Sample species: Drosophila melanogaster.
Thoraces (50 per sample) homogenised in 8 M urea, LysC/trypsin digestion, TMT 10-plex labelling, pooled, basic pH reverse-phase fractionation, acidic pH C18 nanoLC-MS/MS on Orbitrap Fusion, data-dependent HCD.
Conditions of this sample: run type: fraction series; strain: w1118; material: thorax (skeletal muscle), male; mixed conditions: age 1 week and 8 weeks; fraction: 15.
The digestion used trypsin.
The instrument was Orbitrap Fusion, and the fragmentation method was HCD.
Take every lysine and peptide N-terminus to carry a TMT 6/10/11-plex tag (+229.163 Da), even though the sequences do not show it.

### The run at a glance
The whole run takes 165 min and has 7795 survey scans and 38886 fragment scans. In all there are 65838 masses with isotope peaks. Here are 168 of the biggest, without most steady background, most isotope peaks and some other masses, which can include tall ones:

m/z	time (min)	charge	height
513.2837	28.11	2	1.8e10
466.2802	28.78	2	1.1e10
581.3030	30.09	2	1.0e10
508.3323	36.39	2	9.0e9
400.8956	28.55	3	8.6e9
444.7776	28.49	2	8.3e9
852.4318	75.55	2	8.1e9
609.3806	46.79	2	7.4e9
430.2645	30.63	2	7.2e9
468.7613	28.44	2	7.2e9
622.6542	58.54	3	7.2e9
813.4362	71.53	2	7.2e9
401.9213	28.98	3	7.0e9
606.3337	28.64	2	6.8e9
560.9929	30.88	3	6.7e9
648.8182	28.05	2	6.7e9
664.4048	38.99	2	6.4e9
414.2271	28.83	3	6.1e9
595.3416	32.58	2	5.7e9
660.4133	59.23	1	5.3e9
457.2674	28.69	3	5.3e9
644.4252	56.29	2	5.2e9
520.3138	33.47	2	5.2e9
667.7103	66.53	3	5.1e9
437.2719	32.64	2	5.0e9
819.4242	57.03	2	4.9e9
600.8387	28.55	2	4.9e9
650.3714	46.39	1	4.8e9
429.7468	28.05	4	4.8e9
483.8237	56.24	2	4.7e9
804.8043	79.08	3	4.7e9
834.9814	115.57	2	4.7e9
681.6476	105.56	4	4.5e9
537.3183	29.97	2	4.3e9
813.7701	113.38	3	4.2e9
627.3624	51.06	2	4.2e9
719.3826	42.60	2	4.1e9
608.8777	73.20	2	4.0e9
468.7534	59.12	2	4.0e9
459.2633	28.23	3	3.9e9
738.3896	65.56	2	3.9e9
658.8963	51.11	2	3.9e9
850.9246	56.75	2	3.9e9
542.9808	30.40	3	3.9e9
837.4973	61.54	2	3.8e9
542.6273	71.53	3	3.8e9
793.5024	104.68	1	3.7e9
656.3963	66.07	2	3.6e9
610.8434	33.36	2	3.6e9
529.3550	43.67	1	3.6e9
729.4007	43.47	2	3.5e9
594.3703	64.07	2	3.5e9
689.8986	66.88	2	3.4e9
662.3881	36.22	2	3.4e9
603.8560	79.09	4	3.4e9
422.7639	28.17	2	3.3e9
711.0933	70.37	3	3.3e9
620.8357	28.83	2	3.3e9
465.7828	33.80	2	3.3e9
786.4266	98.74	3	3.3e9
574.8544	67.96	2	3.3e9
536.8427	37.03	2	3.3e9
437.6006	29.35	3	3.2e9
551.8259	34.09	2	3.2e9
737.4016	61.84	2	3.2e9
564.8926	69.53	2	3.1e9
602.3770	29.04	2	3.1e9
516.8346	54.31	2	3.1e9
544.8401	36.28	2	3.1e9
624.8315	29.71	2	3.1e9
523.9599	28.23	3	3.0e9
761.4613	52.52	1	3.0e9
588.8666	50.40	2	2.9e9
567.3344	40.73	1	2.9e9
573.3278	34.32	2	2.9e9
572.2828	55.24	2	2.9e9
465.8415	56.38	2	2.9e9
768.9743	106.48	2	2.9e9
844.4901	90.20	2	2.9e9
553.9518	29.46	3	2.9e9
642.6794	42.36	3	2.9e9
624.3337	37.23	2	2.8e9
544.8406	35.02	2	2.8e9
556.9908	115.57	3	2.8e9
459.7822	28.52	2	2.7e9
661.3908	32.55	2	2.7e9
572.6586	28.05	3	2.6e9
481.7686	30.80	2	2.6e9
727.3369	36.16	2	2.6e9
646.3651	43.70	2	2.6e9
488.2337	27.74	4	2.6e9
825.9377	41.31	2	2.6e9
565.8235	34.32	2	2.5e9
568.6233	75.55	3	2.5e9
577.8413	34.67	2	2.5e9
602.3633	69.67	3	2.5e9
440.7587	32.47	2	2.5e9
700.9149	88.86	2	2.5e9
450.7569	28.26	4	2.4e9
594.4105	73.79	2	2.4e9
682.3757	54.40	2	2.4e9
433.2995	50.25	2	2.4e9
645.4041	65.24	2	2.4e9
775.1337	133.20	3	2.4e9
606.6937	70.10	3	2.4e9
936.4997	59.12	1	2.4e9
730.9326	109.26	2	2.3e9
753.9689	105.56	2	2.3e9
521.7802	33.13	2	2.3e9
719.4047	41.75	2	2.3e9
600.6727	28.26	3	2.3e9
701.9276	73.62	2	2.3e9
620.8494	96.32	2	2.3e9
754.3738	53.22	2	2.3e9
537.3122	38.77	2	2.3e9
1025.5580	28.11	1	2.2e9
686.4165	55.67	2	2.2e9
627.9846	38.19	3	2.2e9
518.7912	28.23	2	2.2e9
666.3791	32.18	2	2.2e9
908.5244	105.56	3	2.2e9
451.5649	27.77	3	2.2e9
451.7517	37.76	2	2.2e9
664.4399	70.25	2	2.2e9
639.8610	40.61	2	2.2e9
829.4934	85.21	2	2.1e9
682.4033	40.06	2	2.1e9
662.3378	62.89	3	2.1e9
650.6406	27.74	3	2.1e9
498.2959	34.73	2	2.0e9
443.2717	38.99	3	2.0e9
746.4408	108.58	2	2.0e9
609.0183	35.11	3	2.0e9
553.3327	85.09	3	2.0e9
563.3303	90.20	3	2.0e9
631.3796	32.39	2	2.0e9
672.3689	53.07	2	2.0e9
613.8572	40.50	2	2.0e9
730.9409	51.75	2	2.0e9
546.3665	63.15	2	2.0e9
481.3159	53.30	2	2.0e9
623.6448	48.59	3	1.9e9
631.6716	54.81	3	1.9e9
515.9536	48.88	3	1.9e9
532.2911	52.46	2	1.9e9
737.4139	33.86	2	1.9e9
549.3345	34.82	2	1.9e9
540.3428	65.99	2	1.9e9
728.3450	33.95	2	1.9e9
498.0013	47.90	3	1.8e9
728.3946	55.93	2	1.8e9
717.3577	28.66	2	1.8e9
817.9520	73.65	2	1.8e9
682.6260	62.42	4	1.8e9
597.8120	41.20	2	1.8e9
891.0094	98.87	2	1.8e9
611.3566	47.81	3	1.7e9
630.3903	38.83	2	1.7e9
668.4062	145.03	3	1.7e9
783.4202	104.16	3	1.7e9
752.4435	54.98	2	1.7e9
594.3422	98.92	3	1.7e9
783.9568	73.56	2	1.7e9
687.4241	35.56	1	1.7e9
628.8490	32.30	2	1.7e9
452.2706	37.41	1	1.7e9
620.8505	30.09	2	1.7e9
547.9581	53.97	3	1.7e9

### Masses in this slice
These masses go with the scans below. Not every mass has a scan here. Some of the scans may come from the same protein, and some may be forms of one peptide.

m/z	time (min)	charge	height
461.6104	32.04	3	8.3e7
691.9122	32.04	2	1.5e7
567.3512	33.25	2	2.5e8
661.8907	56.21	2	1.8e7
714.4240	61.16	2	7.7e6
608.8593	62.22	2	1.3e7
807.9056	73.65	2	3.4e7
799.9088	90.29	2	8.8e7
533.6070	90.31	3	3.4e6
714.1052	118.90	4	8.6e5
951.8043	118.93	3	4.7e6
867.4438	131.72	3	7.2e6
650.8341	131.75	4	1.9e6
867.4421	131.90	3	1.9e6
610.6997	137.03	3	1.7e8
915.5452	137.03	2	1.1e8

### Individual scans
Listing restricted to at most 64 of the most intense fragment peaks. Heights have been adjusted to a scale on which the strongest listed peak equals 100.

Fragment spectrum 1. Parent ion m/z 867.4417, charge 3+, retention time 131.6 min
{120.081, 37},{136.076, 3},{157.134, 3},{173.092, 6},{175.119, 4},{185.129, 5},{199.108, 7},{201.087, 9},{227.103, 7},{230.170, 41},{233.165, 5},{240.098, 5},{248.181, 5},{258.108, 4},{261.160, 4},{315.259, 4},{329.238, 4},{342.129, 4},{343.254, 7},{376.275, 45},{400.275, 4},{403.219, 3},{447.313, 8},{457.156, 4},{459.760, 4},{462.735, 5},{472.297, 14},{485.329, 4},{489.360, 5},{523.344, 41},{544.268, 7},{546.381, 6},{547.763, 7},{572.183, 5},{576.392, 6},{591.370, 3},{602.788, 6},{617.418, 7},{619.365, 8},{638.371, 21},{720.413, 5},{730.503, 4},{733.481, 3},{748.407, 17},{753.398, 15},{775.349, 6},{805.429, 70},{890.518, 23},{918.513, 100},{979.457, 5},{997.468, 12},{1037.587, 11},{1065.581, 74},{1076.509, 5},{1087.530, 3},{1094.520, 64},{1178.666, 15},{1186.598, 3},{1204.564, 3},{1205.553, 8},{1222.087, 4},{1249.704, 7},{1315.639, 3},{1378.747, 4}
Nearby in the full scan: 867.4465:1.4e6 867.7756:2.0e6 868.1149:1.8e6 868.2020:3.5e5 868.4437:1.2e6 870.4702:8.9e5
What it could be:
- LEFEGLFIAEQPEDDDFK: confident, 99%
Identified fragments:
- imm F, 120.08
- internal-IA-CO, 157.13
- internal-AE-CO, 173.09
- internal-IA, 185.13
- internal-PE-CO, 199.11
- internal-AE, 201.09
- internal-PE, 227.10
- intact tag, 230.17
- internal-LF-CO, 233.17
- internal-EQ-H2O, 240.10
- internal-EQ, 258.11
- internal-LF, 261.16
- a1, 315.26
- internal-PED, 342.13
- b1, 343.25
- y1, 376.28
- internal-PEDD, 457.16
- b2, 472.30
- y2, 523.34
- y7++, 547.76
- internal-PEDDD, 572.18
- a3, 591.37
- y8-H2O++, 602.79
- b3, 619.37
- y3, 638.37
- a4, 720.41
- b4, 748.41
- y4, 753.40
- b5, 805.43
- a6, 890.52
- b6, 918.51
- y6-H2O, 979.46
- y6, 997.47
- a7, 1037.59
- b7, 1065.58
- y7-H2O, 1076.51
- y7, 1094.52
- b8, 1178.67
- y8-H2O, 1204.56
- y8-NH3, 1205.55
- b9, 1249.70
- b10, 1378.75

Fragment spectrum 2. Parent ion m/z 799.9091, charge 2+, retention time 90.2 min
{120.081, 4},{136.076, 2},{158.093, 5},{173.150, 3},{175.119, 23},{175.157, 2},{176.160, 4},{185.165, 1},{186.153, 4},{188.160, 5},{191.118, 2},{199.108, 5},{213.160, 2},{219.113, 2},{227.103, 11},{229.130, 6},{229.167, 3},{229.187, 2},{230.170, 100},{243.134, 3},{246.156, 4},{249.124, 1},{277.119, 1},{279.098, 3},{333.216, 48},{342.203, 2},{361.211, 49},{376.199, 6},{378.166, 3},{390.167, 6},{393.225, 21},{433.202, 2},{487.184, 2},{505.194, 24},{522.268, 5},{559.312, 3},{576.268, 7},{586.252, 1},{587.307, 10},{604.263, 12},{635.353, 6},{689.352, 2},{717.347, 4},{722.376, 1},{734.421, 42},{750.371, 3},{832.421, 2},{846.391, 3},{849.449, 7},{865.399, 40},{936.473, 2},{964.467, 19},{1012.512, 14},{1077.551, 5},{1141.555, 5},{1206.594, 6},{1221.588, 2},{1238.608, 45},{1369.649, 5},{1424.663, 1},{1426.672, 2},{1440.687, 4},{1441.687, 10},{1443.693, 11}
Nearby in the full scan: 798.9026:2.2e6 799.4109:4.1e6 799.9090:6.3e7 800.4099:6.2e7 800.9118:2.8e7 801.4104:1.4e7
What it could be:
- MPEYDVIEFAR: confident, 99%
Identified fragments:
- imm F, 120.08
- imm Y, 136.08
- y1-NH3, 158.09
- y1, 175.12
- internal-VI-CO, 185.17
- internal-FA-CO, 191.12
- internal-PE-CO, 199.11
- internal-VI, 213.16
- internal-FA, 219.11
- internal-PE, 227.10
- y2-NH3, 229.13
- intact tag, 230.17
- internal-IE, 243.13
- y2, 246.16
- internal-EF-CO, 249.12
- internal-EF, 277.12
- internal-YD, 279.10
- a1, 333.22
- internal-VIE, 342.20
- b1, 361.21
- y3-NH3, 376.20
- internal-YDV, 378.17
- internal-PEY, 390.17
- y3, 393.23
- internal-PEYD, 505.19
- y4, 522.27
- a3, 559.31
- b3, 587.31
- internal-PEYDV, 604.26
- y5, 635.35
- internal-PEYDVI, 717.35
- a4, 722.38
- y6, 734.42
- b4, 750.37
- y7-NH3, 832.42
- y7, 849.45
- b5, 865.40
- a6, 936.47
- b6, 964.47
- y8, 1012.51
- b7, 1077.55
- y9, 1141.56
- b8, 1206.59
- y10-NH3, 1221.59
- y10, 1238.61

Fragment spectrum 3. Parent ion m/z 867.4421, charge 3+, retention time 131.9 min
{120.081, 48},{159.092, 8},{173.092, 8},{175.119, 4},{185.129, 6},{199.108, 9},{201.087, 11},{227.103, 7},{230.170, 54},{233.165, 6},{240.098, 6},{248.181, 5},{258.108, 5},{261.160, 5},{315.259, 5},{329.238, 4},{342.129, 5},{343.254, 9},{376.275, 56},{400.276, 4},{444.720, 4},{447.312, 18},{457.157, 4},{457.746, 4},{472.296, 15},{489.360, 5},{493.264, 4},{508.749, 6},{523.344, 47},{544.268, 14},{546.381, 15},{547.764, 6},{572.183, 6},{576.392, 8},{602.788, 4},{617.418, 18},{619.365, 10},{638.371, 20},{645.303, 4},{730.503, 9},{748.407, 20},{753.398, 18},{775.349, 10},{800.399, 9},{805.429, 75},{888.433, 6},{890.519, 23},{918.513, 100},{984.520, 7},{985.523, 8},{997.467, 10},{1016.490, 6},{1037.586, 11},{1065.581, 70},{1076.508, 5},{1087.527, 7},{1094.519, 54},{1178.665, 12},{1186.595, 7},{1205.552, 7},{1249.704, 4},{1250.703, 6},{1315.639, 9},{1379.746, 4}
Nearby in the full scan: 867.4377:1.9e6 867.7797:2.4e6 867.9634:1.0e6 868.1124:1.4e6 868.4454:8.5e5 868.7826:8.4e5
The same precursor as scan 1 and at about the same time. Recurring here: that scan's b9, y1, y2, y3, y4, y6, y7 and y7++.
What it could be:
- LEFEGLFIAEQPEDDDFK: confident, 99%
Identified fragments:
- imm F, 120.08
- internal-AE-CO, 173.09
- internal-IA, 185.13
- internal-PE-CO, 199.11
- internal-AE, 201.09
- internal-PE, 227.10
- intact tag, 230.17
- internal-LF-CO, 233.17
- internal-EQ-H2O, 240.10
- internal-EQ, 258.11
- internal-LF, 261.16
- a1, 315.26
- internal-PED, 342.13
- b1, 343.25
- y1, 376.28
- internal-PEDD, 457.16
- b2, 472.30
- y2, 523.34
- y7++, 547.76
- internal-PEDDD, 572.18
- y8-H2O++, 602.79
- b3, 619.37
- y3, 638.37
- b4, 748.41
- y4, 753.40
- b5, 805.43
- a6, 890.52
- b6, 918.51
- y6, 997.47
- a7, 1037.59
- b7, 1065.58
- y7-H2O, 1076.51
- y7, 1094.52
- b8, 1178.67
- y8-NH3, 1205.55
- b9, 1249.70
- b9 M+1, 1250.70

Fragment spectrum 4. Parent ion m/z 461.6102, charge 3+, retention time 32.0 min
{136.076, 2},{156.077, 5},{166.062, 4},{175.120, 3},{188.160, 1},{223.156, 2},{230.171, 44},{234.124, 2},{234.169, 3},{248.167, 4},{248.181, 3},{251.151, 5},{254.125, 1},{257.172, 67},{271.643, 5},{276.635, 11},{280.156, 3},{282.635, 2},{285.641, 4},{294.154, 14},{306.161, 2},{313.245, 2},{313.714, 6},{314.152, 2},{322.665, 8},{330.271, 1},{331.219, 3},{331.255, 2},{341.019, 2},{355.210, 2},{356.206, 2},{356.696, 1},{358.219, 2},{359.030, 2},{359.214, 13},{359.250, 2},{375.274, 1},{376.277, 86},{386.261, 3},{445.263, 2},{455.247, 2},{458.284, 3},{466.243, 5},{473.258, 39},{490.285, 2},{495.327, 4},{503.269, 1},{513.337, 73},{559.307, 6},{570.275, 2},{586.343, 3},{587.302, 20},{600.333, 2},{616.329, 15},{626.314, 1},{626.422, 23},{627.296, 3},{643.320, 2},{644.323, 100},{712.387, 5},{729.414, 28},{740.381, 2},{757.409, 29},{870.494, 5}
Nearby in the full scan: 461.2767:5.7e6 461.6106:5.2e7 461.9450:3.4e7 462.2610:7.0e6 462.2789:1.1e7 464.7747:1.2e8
What it could be:
- ENNGIIHK: confident, 99%
Identified fragments:
- internal-IH-CO, 223.16
- intact tag, 230.17
- internal-IH, 251.15
- y2++, 257.17
- y3++, 313.71
- a1, 331.22
- b1, 359.21
- y1-NH3, 359.25
- y1, 376.28
- a2, 445.26
- b2-H2O, 455.25
- b2, 473.26
- y2-H2O, 495.33
- y2, 513.34
- a3, 559.31
- b3-NH3, 570.28
- b3, 587.30
- a4, 616.33
- b4-H2O, 626.31
- y3, 626.42
- b4-NH3, 627.30
- b4, 644.32
- a5, 729.41
- b5-NH3, 740.38
- b5, 757.41
- b6, 870.49

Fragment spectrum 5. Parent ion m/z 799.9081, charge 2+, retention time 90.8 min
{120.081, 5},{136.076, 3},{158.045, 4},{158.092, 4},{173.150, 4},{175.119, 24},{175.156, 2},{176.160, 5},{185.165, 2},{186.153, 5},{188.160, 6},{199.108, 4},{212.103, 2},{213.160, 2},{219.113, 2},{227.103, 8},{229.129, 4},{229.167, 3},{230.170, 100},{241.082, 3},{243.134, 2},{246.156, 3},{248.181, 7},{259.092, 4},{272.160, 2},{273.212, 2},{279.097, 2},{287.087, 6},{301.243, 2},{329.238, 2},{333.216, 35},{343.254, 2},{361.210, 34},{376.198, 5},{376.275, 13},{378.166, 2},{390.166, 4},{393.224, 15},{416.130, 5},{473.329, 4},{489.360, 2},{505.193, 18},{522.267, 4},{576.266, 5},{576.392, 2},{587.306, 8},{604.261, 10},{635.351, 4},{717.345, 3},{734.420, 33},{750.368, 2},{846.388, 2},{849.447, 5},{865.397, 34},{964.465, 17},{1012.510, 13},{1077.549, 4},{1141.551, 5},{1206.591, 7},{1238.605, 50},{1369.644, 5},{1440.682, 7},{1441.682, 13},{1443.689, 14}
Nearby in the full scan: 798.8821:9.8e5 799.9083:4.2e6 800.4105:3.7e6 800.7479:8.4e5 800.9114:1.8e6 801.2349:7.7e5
Same precursor as scan 2. Recurring here: that scan's y3, y4, y5, y6, y7, y8, y9 and y10.
What it could be:
- MPEYDVIEFAR: confident, 99%
Identified fragments:
- imm F, 120.08
- imm Y, 136.08
- y1-NH3, 158.09
- y1, 175.12
- internal-VI-CO, 185.17
- internal-PE-CO, 199.11
- internal-VI, 213.16
- internal-FA, 219.11
- internal-PE, 227.10
- y2-NH3, 229.13
- intact tag, 230.17
- internal-IE, 243.13
- y2, 246.16
- internal-YD, 279.10
- a1, 333.22
- b1, 361.21
- y3-NH3, 376.20
- internal-YDV, 378.17
- internal-PEY, 390.17
- y3, 393.22
- internal-PEYD, 505.19
- y4, 522.27
- b3, 587.31
- internal-PEYDV, 604.26
- y5, 635.35
- internal-PEYDVI, 717.35
- y6, 734.42
- b4, 750.37
- y7, 849.45
- b5, 865.40
- b6, 964.47
- y8, 1012.51
- b7, 1077.55
- y9, 1141.55
- b8, 1206.59
- y10, 1238.61

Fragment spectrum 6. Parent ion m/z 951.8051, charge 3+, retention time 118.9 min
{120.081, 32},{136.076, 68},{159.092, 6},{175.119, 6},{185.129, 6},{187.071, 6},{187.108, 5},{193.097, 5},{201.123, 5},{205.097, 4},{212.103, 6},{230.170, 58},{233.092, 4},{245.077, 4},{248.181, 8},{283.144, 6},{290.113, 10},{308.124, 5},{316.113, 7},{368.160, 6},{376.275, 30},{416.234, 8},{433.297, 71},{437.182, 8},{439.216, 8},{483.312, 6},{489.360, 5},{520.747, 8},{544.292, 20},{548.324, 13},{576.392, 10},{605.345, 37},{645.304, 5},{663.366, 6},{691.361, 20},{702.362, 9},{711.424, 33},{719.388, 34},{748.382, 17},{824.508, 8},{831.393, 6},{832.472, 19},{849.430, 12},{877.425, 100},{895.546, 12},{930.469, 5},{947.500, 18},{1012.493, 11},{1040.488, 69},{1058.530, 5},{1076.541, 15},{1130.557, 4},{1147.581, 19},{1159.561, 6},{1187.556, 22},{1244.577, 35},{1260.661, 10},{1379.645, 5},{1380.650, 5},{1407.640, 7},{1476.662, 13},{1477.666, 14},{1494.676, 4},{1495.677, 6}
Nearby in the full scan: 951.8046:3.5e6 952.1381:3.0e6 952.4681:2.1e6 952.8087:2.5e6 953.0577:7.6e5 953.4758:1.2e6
What it could be:
- GEQFGEYFGYSVLAEDLNGDGK: confident, 99%
Identified fragments:
- imm F, 120.08
- imm Y, 136.08
- internal-LA, 185.13
- internal-GE, 187.07
- internal-SV, 187.11
- internal-FG, 205.10
- intact tag, 230.17
- internal-ED, 245.08
- internal-GYS-H2O, 290.11
- internal-GYS, 308.12
- internal-AED, 316.11
- internal-YFG, 368.16
- y1, 376.28
- b2, 416.23
- y2, 433.30
- b3, 544.29
- y3, 548.32
- y4, 605.35
- a4, 663.37
- b4, 691.36
- y5-NH3, 702.36
- y5, 719.39
- b5, 748.38
- y6, 832.47
- a6, 849.43
- b6, 877.43
- y7-NH3, 930.47
- y7, 947.50
- a7, 1012.49
- b7, 1040.49
- y8-H2O, 1058.53
- y8, 1076.54
- y9-NH3, 1130.56
- y9, 1147.58
- a8, 1159.56
- b8, 1187.56
- b9, 1244.58
- y10, 1260.66
- a10, 1379.65
- a10 M+1, 1380.65
- b10, 1407.64
- b11-H2O, 1476.66
- b11-H2O M+1, 1477.67
- b11, 1494.68
- b11 M+1, 1495.68

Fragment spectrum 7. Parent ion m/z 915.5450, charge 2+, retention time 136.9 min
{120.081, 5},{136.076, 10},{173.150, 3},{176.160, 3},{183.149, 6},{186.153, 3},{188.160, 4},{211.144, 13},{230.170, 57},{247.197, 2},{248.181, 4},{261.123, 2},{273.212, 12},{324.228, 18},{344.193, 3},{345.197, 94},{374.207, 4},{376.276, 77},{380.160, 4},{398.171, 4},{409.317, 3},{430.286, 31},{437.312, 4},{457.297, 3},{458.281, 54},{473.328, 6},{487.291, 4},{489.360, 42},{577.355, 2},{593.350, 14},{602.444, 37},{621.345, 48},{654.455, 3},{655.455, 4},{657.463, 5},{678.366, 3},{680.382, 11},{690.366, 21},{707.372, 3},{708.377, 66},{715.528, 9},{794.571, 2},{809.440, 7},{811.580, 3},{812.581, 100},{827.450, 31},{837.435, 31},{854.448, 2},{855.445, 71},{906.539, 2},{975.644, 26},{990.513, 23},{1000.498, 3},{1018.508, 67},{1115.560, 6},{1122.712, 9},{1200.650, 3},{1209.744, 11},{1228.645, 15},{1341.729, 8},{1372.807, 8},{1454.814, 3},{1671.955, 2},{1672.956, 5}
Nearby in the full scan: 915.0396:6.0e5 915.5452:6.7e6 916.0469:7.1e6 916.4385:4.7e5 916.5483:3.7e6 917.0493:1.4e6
What it could be:
- DIYSFYPLLIK: confident, 99%
Identified fragments:
- imm F, 120.08
- imm Y, 136.08
- internal-PL-CO, 183.15
- internal-PL, 211.14
- intact tag, 230.17
- internal-YP, 261.12
- internal-PLL, 324.23
- b1, 345.20
- internal-YPL, 374.21
- y1, 376.28
- internal-YSF-H2O, 380.16
- internal-YSF, 398.17
- a2, 430.29
- internal-PLLI, 437.31
- b2, 458.28
- internal-YPLL, 487.29
- y2, 489.36
- a3, 593.35
- y3, 602.44
- b3, 621.35
- a4, 680.38
- b4-H2O, 690.37
- b4, 708.38
- y4, 715.53
- y5, 812.58
- a5, 827.45
- b5-H2O, 837.44
- b5, 855.45
- p-H2O++, 906.54
- y6, 975.64
- a6, 990.51
- b6-H2O, 1000.50
- b6, 1018.51
- b7, 1115.56
- y7, 1122.71
- a8, 1200.65
- y8, 1209.74
- b8, 1228.65
- b9, 1341.73
- y9, 1372.81
- b10, 1454.81

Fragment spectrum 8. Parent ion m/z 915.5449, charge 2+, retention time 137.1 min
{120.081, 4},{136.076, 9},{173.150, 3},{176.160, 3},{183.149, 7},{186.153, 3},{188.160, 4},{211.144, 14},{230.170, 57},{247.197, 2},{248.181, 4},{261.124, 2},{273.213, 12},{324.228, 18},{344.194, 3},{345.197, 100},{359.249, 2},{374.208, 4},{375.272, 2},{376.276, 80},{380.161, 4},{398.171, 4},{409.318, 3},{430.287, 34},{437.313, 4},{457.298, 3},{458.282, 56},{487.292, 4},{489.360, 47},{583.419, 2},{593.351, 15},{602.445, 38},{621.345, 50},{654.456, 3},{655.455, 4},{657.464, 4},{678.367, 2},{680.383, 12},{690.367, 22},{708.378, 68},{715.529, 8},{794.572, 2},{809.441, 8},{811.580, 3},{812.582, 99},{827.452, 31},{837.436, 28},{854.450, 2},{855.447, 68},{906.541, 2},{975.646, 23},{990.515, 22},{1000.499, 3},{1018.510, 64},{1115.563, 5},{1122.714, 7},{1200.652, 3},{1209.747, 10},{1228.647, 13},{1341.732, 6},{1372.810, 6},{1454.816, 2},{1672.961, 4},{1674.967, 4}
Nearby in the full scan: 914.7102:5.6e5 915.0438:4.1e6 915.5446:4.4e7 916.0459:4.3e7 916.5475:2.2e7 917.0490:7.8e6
The same precursor as scan 7 and at about the same time. Recurring here: that scan's y2, y3, y4, y5, y6, y7, y8 and y9.
What it could be:
- DIYSFYPLLIK: confident, 99%
Identified fragments:
- imm F, 120.08
- imm Y, 136.08
- internal-PL-CO, 183.15
- internal-PL, 211.14
- intact tag, 230.17
- internal-YP, 261.12
- internal-PLL, 324.23
- b1, 345.20
- y1-NH3, 359.25
- internal-YPL, 374.21
- y1, 376.28
- internal-YSF-H2O, 380.16
- internal-YSF, 398.17
- a2, 430.29
- internal-PLLI, 437.31
- b2, 458.28
- internal-YPLL, 487.29
- y2, 489.36
- a3, 593.35
- y3, 602.45
- b3, 621.35
- a4, 680.38
- b4-H2O, 690.37
- b4, 708.38
- y4, 715.53
- y5, 812.58
- a5, 827.45
- b5-H2O, 837.44
- b5, 855.45
- p-H2O++, 906.54
- y6, 975.65
- a6, 990.52
- b6-H2O, 1000.50
- b6, 1018.51
- b7, 1115.56
- y7, 1122.71
- a8, 1200.65
- y8, 1209.75
- b8, 1228.65
- b9, 1341.73
- y9, 1372.81
- b10, 1454.82

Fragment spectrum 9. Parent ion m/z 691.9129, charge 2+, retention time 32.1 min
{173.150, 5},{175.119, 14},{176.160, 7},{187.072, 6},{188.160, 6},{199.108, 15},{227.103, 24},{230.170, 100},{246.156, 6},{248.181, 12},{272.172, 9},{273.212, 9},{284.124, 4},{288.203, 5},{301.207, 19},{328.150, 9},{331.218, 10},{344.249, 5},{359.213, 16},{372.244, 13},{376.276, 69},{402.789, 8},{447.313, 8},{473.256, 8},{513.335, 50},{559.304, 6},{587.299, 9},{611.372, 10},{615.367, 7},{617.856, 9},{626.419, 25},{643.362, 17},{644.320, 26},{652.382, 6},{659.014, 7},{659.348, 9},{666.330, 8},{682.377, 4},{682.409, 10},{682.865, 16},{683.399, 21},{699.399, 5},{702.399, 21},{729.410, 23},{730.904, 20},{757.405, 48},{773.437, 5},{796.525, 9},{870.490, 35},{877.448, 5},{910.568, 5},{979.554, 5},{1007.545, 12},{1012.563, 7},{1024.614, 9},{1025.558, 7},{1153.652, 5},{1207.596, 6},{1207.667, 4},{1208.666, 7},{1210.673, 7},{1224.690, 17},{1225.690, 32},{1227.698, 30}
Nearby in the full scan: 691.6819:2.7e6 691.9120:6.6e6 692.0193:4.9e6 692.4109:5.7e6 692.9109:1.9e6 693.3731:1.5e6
The same neutral mass as scan 4, in a different charge state and at about the same time. The peaks in common include that scan's b2, b3, b4, b5, b6, y1, y2 and y3.
What it could be:
- ENNGIIHK: confident, 99%
Identified fragments:
- intact tag, 230.17
- a1, 331.22
- b1, 359.21
- y1, 376.28
- b2, 473.26
- y2, 513.34
- a3, 559.30
- b3, 587.30
- y3, 626.42
- b4, 644.32
- p-NH3++, 683.40
- a5, 729.41
- b5, 757.41
- y5, 796.53
- b6, 870.49
- y6, 910.57
- a7, 979.55
- b7, 1007.55
- y7, 1024.61

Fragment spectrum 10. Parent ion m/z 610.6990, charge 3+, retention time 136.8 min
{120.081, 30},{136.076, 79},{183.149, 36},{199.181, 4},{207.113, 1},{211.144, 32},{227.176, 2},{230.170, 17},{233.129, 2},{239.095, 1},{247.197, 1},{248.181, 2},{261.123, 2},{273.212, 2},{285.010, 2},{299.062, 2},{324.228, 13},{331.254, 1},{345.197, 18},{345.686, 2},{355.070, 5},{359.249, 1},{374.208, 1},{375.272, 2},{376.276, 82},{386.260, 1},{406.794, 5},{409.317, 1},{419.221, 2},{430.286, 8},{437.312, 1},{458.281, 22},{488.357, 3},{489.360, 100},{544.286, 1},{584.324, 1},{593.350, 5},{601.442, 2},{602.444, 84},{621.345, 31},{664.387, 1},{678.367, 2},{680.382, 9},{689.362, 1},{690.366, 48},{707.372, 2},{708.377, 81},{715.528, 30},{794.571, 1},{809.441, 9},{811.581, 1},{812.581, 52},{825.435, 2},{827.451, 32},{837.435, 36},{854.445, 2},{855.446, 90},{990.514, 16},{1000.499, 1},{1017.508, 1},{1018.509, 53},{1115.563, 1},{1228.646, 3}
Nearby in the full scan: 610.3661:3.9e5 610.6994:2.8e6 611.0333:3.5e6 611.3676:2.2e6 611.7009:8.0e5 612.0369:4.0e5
Same neutral mass as scan 8, in a different charge state and at about the same time. Shared peaks include scan 8's b6, b7, b8, y1, y2, y3, y4 and y5.
What it could be:
- DIYSFYPLLIK: confident, 99%
Identified fragments:
- imm F, 120.08
- imm Y, 136.08
- internal-PL-CO, 183.15
- internal-LL-CO, 199.18
- internal-PL, 211.14
- internal-LL, 227.18
- intact tag, 230.17
- internal-YP-CO, 233.13
- internal-YP, 261.12
- internal-PLL, 324.23
- b1, 345.20
- y1-NH3, 359.25
- internal-YPL, 374.21
- y1, 376.28
- y5++, 406.79
- a2, 430.29
- internal-PLLI, 437.31
- b2, 458.28
- y2, 489.36
- a3, 593.35
- y3, 602.44
- b3, 621.35
- a4, 680.38
- b4-H2O, 690.37
- b4, 708.38
- y4, 715.53
- y5, 812.58
- a5, 827.45
- b5-H2O, 837.44
- b5, 855.45
- a6, 990.51
- b6-H2O, 1000.50
- b6, 1018.51
- b7, 1115.56
- b8, 1228.65

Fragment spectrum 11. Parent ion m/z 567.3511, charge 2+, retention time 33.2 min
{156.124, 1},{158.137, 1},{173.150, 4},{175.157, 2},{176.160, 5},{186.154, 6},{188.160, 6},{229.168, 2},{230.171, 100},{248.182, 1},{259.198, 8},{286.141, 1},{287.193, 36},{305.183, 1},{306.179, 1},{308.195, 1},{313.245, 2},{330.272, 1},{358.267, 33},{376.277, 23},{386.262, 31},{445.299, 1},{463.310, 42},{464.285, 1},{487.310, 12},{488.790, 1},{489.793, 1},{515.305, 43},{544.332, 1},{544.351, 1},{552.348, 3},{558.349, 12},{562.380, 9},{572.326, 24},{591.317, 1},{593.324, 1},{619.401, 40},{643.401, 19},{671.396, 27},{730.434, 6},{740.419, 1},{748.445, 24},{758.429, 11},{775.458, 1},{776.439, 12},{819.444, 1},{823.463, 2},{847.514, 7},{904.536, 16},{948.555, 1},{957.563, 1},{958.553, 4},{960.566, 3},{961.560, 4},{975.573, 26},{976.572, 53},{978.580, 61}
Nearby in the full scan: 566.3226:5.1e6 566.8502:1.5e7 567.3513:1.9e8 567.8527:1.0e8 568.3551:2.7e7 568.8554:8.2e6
What it could be:
- GVEGVSK: confident, 99%
Identified fragments:
- intact tag, 230.17
- a1, 259.20
- internal-VEG, 286.14
- b1, 287.19
- a2, 358.27
- y1, 376.28
- b2, 386.26
- y2-H2O, 445.30
- y2, 463.31
- a3, 487.31
- b3, 515.31
- a4, 544.33
- p-H2O++, 558.35
- y3, 562.38
- b4, 572.33
- y4, 619.40
- a5, 643.40
- b5, 671.40
- y5-H2O, 730.43
- b6-H2O, 740.42
- y5, 748.45
- b6, 758.43
- y6, 847.51

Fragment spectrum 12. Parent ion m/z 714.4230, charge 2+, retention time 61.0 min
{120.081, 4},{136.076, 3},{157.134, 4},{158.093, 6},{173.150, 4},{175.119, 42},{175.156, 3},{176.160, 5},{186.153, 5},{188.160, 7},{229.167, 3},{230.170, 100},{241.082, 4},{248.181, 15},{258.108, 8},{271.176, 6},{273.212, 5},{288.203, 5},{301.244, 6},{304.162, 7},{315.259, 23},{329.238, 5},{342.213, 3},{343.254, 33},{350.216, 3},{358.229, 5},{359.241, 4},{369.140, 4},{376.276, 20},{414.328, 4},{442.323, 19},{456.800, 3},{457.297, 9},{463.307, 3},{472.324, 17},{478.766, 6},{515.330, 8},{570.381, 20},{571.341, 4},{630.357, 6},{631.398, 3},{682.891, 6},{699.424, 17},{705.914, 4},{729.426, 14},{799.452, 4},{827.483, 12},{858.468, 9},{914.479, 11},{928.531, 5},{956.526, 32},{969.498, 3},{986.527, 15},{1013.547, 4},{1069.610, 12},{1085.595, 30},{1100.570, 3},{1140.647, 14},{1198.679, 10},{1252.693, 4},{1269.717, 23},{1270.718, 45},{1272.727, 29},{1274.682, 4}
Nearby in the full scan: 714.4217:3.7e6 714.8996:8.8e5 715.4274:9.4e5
What it could be:
- LVQEQELAIR: confident, 99%
Identified fragments:
- y1-NH3, 158.09
- y1, 175.12
- intact tag, 230.17
- internal-QE, 258.11
- y2-NH3, 271.18
- y2, 288.20
- a1, 315.26
- y3-NH3, 342.21
- b1, 343.25
- y3, 359.24
- a2, 414.33
- b2, 442.32
- y4, 472.32
- b3, 570.38
- b4, 699.42
- p-NH3++, 705.91
- y6, 729.43
- b5, 827.48
- y7, 858.47
- a6, 928.53
- b6, 956.53
- y8-NH3, 969.50
- y8, 986.53
- b7, 1069.61
- y9, 1085.60
- b8, 1140.65

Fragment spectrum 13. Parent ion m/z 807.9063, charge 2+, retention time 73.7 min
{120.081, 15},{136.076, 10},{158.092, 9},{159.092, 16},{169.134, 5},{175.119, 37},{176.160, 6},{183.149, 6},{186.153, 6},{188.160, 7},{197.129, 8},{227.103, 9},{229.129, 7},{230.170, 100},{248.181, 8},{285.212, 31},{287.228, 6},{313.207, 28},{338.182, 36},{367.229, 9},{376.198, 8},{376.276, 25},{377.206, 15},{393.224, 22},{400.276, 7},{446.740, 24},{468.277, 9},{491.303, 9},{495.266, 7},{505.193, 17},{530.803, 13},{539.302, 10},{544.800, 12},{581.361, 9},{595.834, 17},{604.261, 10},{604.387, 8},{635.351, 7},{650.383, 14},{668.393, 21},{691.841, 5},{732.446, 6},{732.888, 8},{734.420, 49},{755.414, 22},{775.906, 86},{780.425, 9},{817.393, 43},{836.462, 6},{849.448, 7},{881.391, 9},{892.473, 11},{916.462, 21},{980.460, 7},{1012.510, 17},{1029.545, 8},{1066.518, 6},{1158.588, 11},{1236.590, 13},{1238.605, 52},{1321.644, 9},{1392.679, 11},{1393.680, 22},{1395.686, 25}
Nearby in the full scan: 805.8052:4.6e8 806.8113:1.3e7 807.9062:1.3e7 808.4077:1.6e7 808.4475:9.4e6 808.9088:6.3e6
Against scan 2, the neutral mass is about 15.99 Da heavier. Shared peaks include that scan's y1, y3, y5, y6, y7, y8 and y10. Shifted by that mass: scan 2's b1 to 377.21, b5 to 881.39, b6 to 980.46.
What it could be:
- M[+15.9949]PEYDVIEFAR: confident, 99%
Identified fragments:
- imm F, 120.08
- imm Y, 136.08
- y1-NH3, 158.09
- y1, 175.12
- y2-NH3, 229.13
- intact tag, 230.17
- y3-NH3, 376.20
- b1, 377.21
- y3, 393.22
- internal-PEYD, 505.19
- b3-CH4SO, 539.30
- internal-PEYDV, 604.26
- y5, 635.35
- y6, 734.42
- p-CH4SO++, 775.91
- b5-CH4SO, 817.39
- y7, 849.45
- b5, 881.39
- b6-CH4SO, 916.46
- b6, 980.46
- y8, 1012.51
- b7-CH4SO, 1029.55
- b8-CH4SO, 1158.59
- y10, 1238.61

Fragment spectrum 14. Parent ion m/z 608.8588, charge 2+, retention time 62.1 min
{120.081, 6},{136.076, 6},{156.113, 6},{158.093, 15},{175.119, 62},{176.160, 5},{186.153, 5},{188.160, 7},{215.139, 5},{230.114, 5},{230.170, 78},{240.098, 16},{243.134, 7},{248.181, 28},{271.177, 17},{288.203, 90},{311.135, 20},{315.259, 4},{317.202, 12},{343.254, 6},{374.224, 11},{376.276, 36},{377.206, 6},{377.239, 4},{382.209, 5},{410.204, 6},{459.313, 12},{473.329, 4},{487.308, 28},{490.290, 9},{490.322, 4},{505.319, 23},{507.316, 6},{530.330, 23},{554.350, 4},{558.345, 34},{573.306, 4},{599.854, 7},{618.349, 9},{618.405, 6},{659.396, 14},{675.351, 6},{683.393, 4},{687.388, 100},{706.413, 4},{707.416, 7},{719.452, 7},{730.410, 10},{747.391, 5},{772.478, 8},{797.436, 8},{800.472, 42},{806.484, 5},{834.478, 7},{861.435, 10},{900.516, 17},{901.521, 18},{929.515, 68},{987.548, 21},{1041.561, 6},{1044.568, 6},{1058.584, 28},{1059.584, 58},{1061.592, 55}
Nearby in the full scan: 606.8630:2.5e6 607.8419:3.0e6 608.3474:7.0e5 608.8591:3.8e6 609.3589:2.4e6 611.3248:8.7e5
What it could be:
- SGLAELELR: confident, 99%
Identified fragments:
- y1-NH3, 158.09
- y1, 175.12
- internal-EL-CO, 215.14
- intact tag, 230.17
- internal-EL, 243.13
- y2-NH3, 271.18
- y2, 288.20
- b1, 317.20
- b2, 374.22
- a3, 459.31
- b3, 487.31
- y4, 530.33
- b4, 558.35
- p-H2O++, 599.85
- a5, 659.40
- b5, 687.39
- y6, 730.41
- a6, 772.48
- b6, 800.47
- y8, 900.52
- a7, 901.52
- b7, 929.52

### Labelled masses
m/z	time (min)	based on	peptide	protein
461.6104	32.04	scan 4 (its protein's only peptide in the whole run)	ENNGIIHK	Vdup1 (rests on one peptide)
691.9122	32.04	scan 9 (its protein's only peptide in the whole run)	ENNGIIHK	Vdup1 (rests on one peptide)
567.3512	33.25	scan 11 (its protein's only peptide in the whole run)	GVEGVSK	MIP03678p (A8JUZ6) (rests on one peptide)
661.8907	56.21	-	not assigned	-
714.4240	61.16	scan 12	LVQEQELAIR	scb
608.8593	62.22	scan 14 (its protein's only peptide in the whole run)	SGLAELELR	Pyridoxal-dependent decarboxylase domain-containing protein 1 (Q9VRG8) (rests on one peptide)
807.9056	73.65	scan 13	M[+15.9949]PEYDVIEFAR	RyR
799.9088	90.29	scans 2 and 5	MPEYDVIEFAR	RyR
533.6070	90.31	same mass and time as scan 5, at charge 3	MPEYDVIEFAR	RyR
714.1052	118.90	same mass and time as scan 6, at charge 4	GEQFGEYFGYSVLAEDLNGDGK	scb
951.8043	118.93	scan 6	GEQFGEYFGYSVLAEDLNGDGK	scb
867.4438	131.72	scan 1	LEFEGLFIAEQPEDDDFK	RyR
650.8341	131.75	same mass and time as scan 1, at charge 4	LEFEGLFIAEQPEDDDFK	RyR
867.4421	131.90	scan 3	LEFEGLFIAEQPEDDDFK	RyR
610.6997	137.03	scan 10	DIYSFYPLLIK	RyR
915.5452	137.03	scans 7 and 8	DIYSFYPLLIK	RyR

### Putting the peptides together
- Scans 1, 2, 3, 5, 7, 8, 10 and 13: 3 peptides of Ryanodine receptor (RyR, Q24498). These scans cover residues 3513-3523, 3656-3666 and 4772-4789 of its 5127 residues.
- Scans 6 and 12: 2 peptides of Integrin alpha-PS3 (scb, O44386). These scans cover residues 343-364 and 547-556 of its 1115 residues.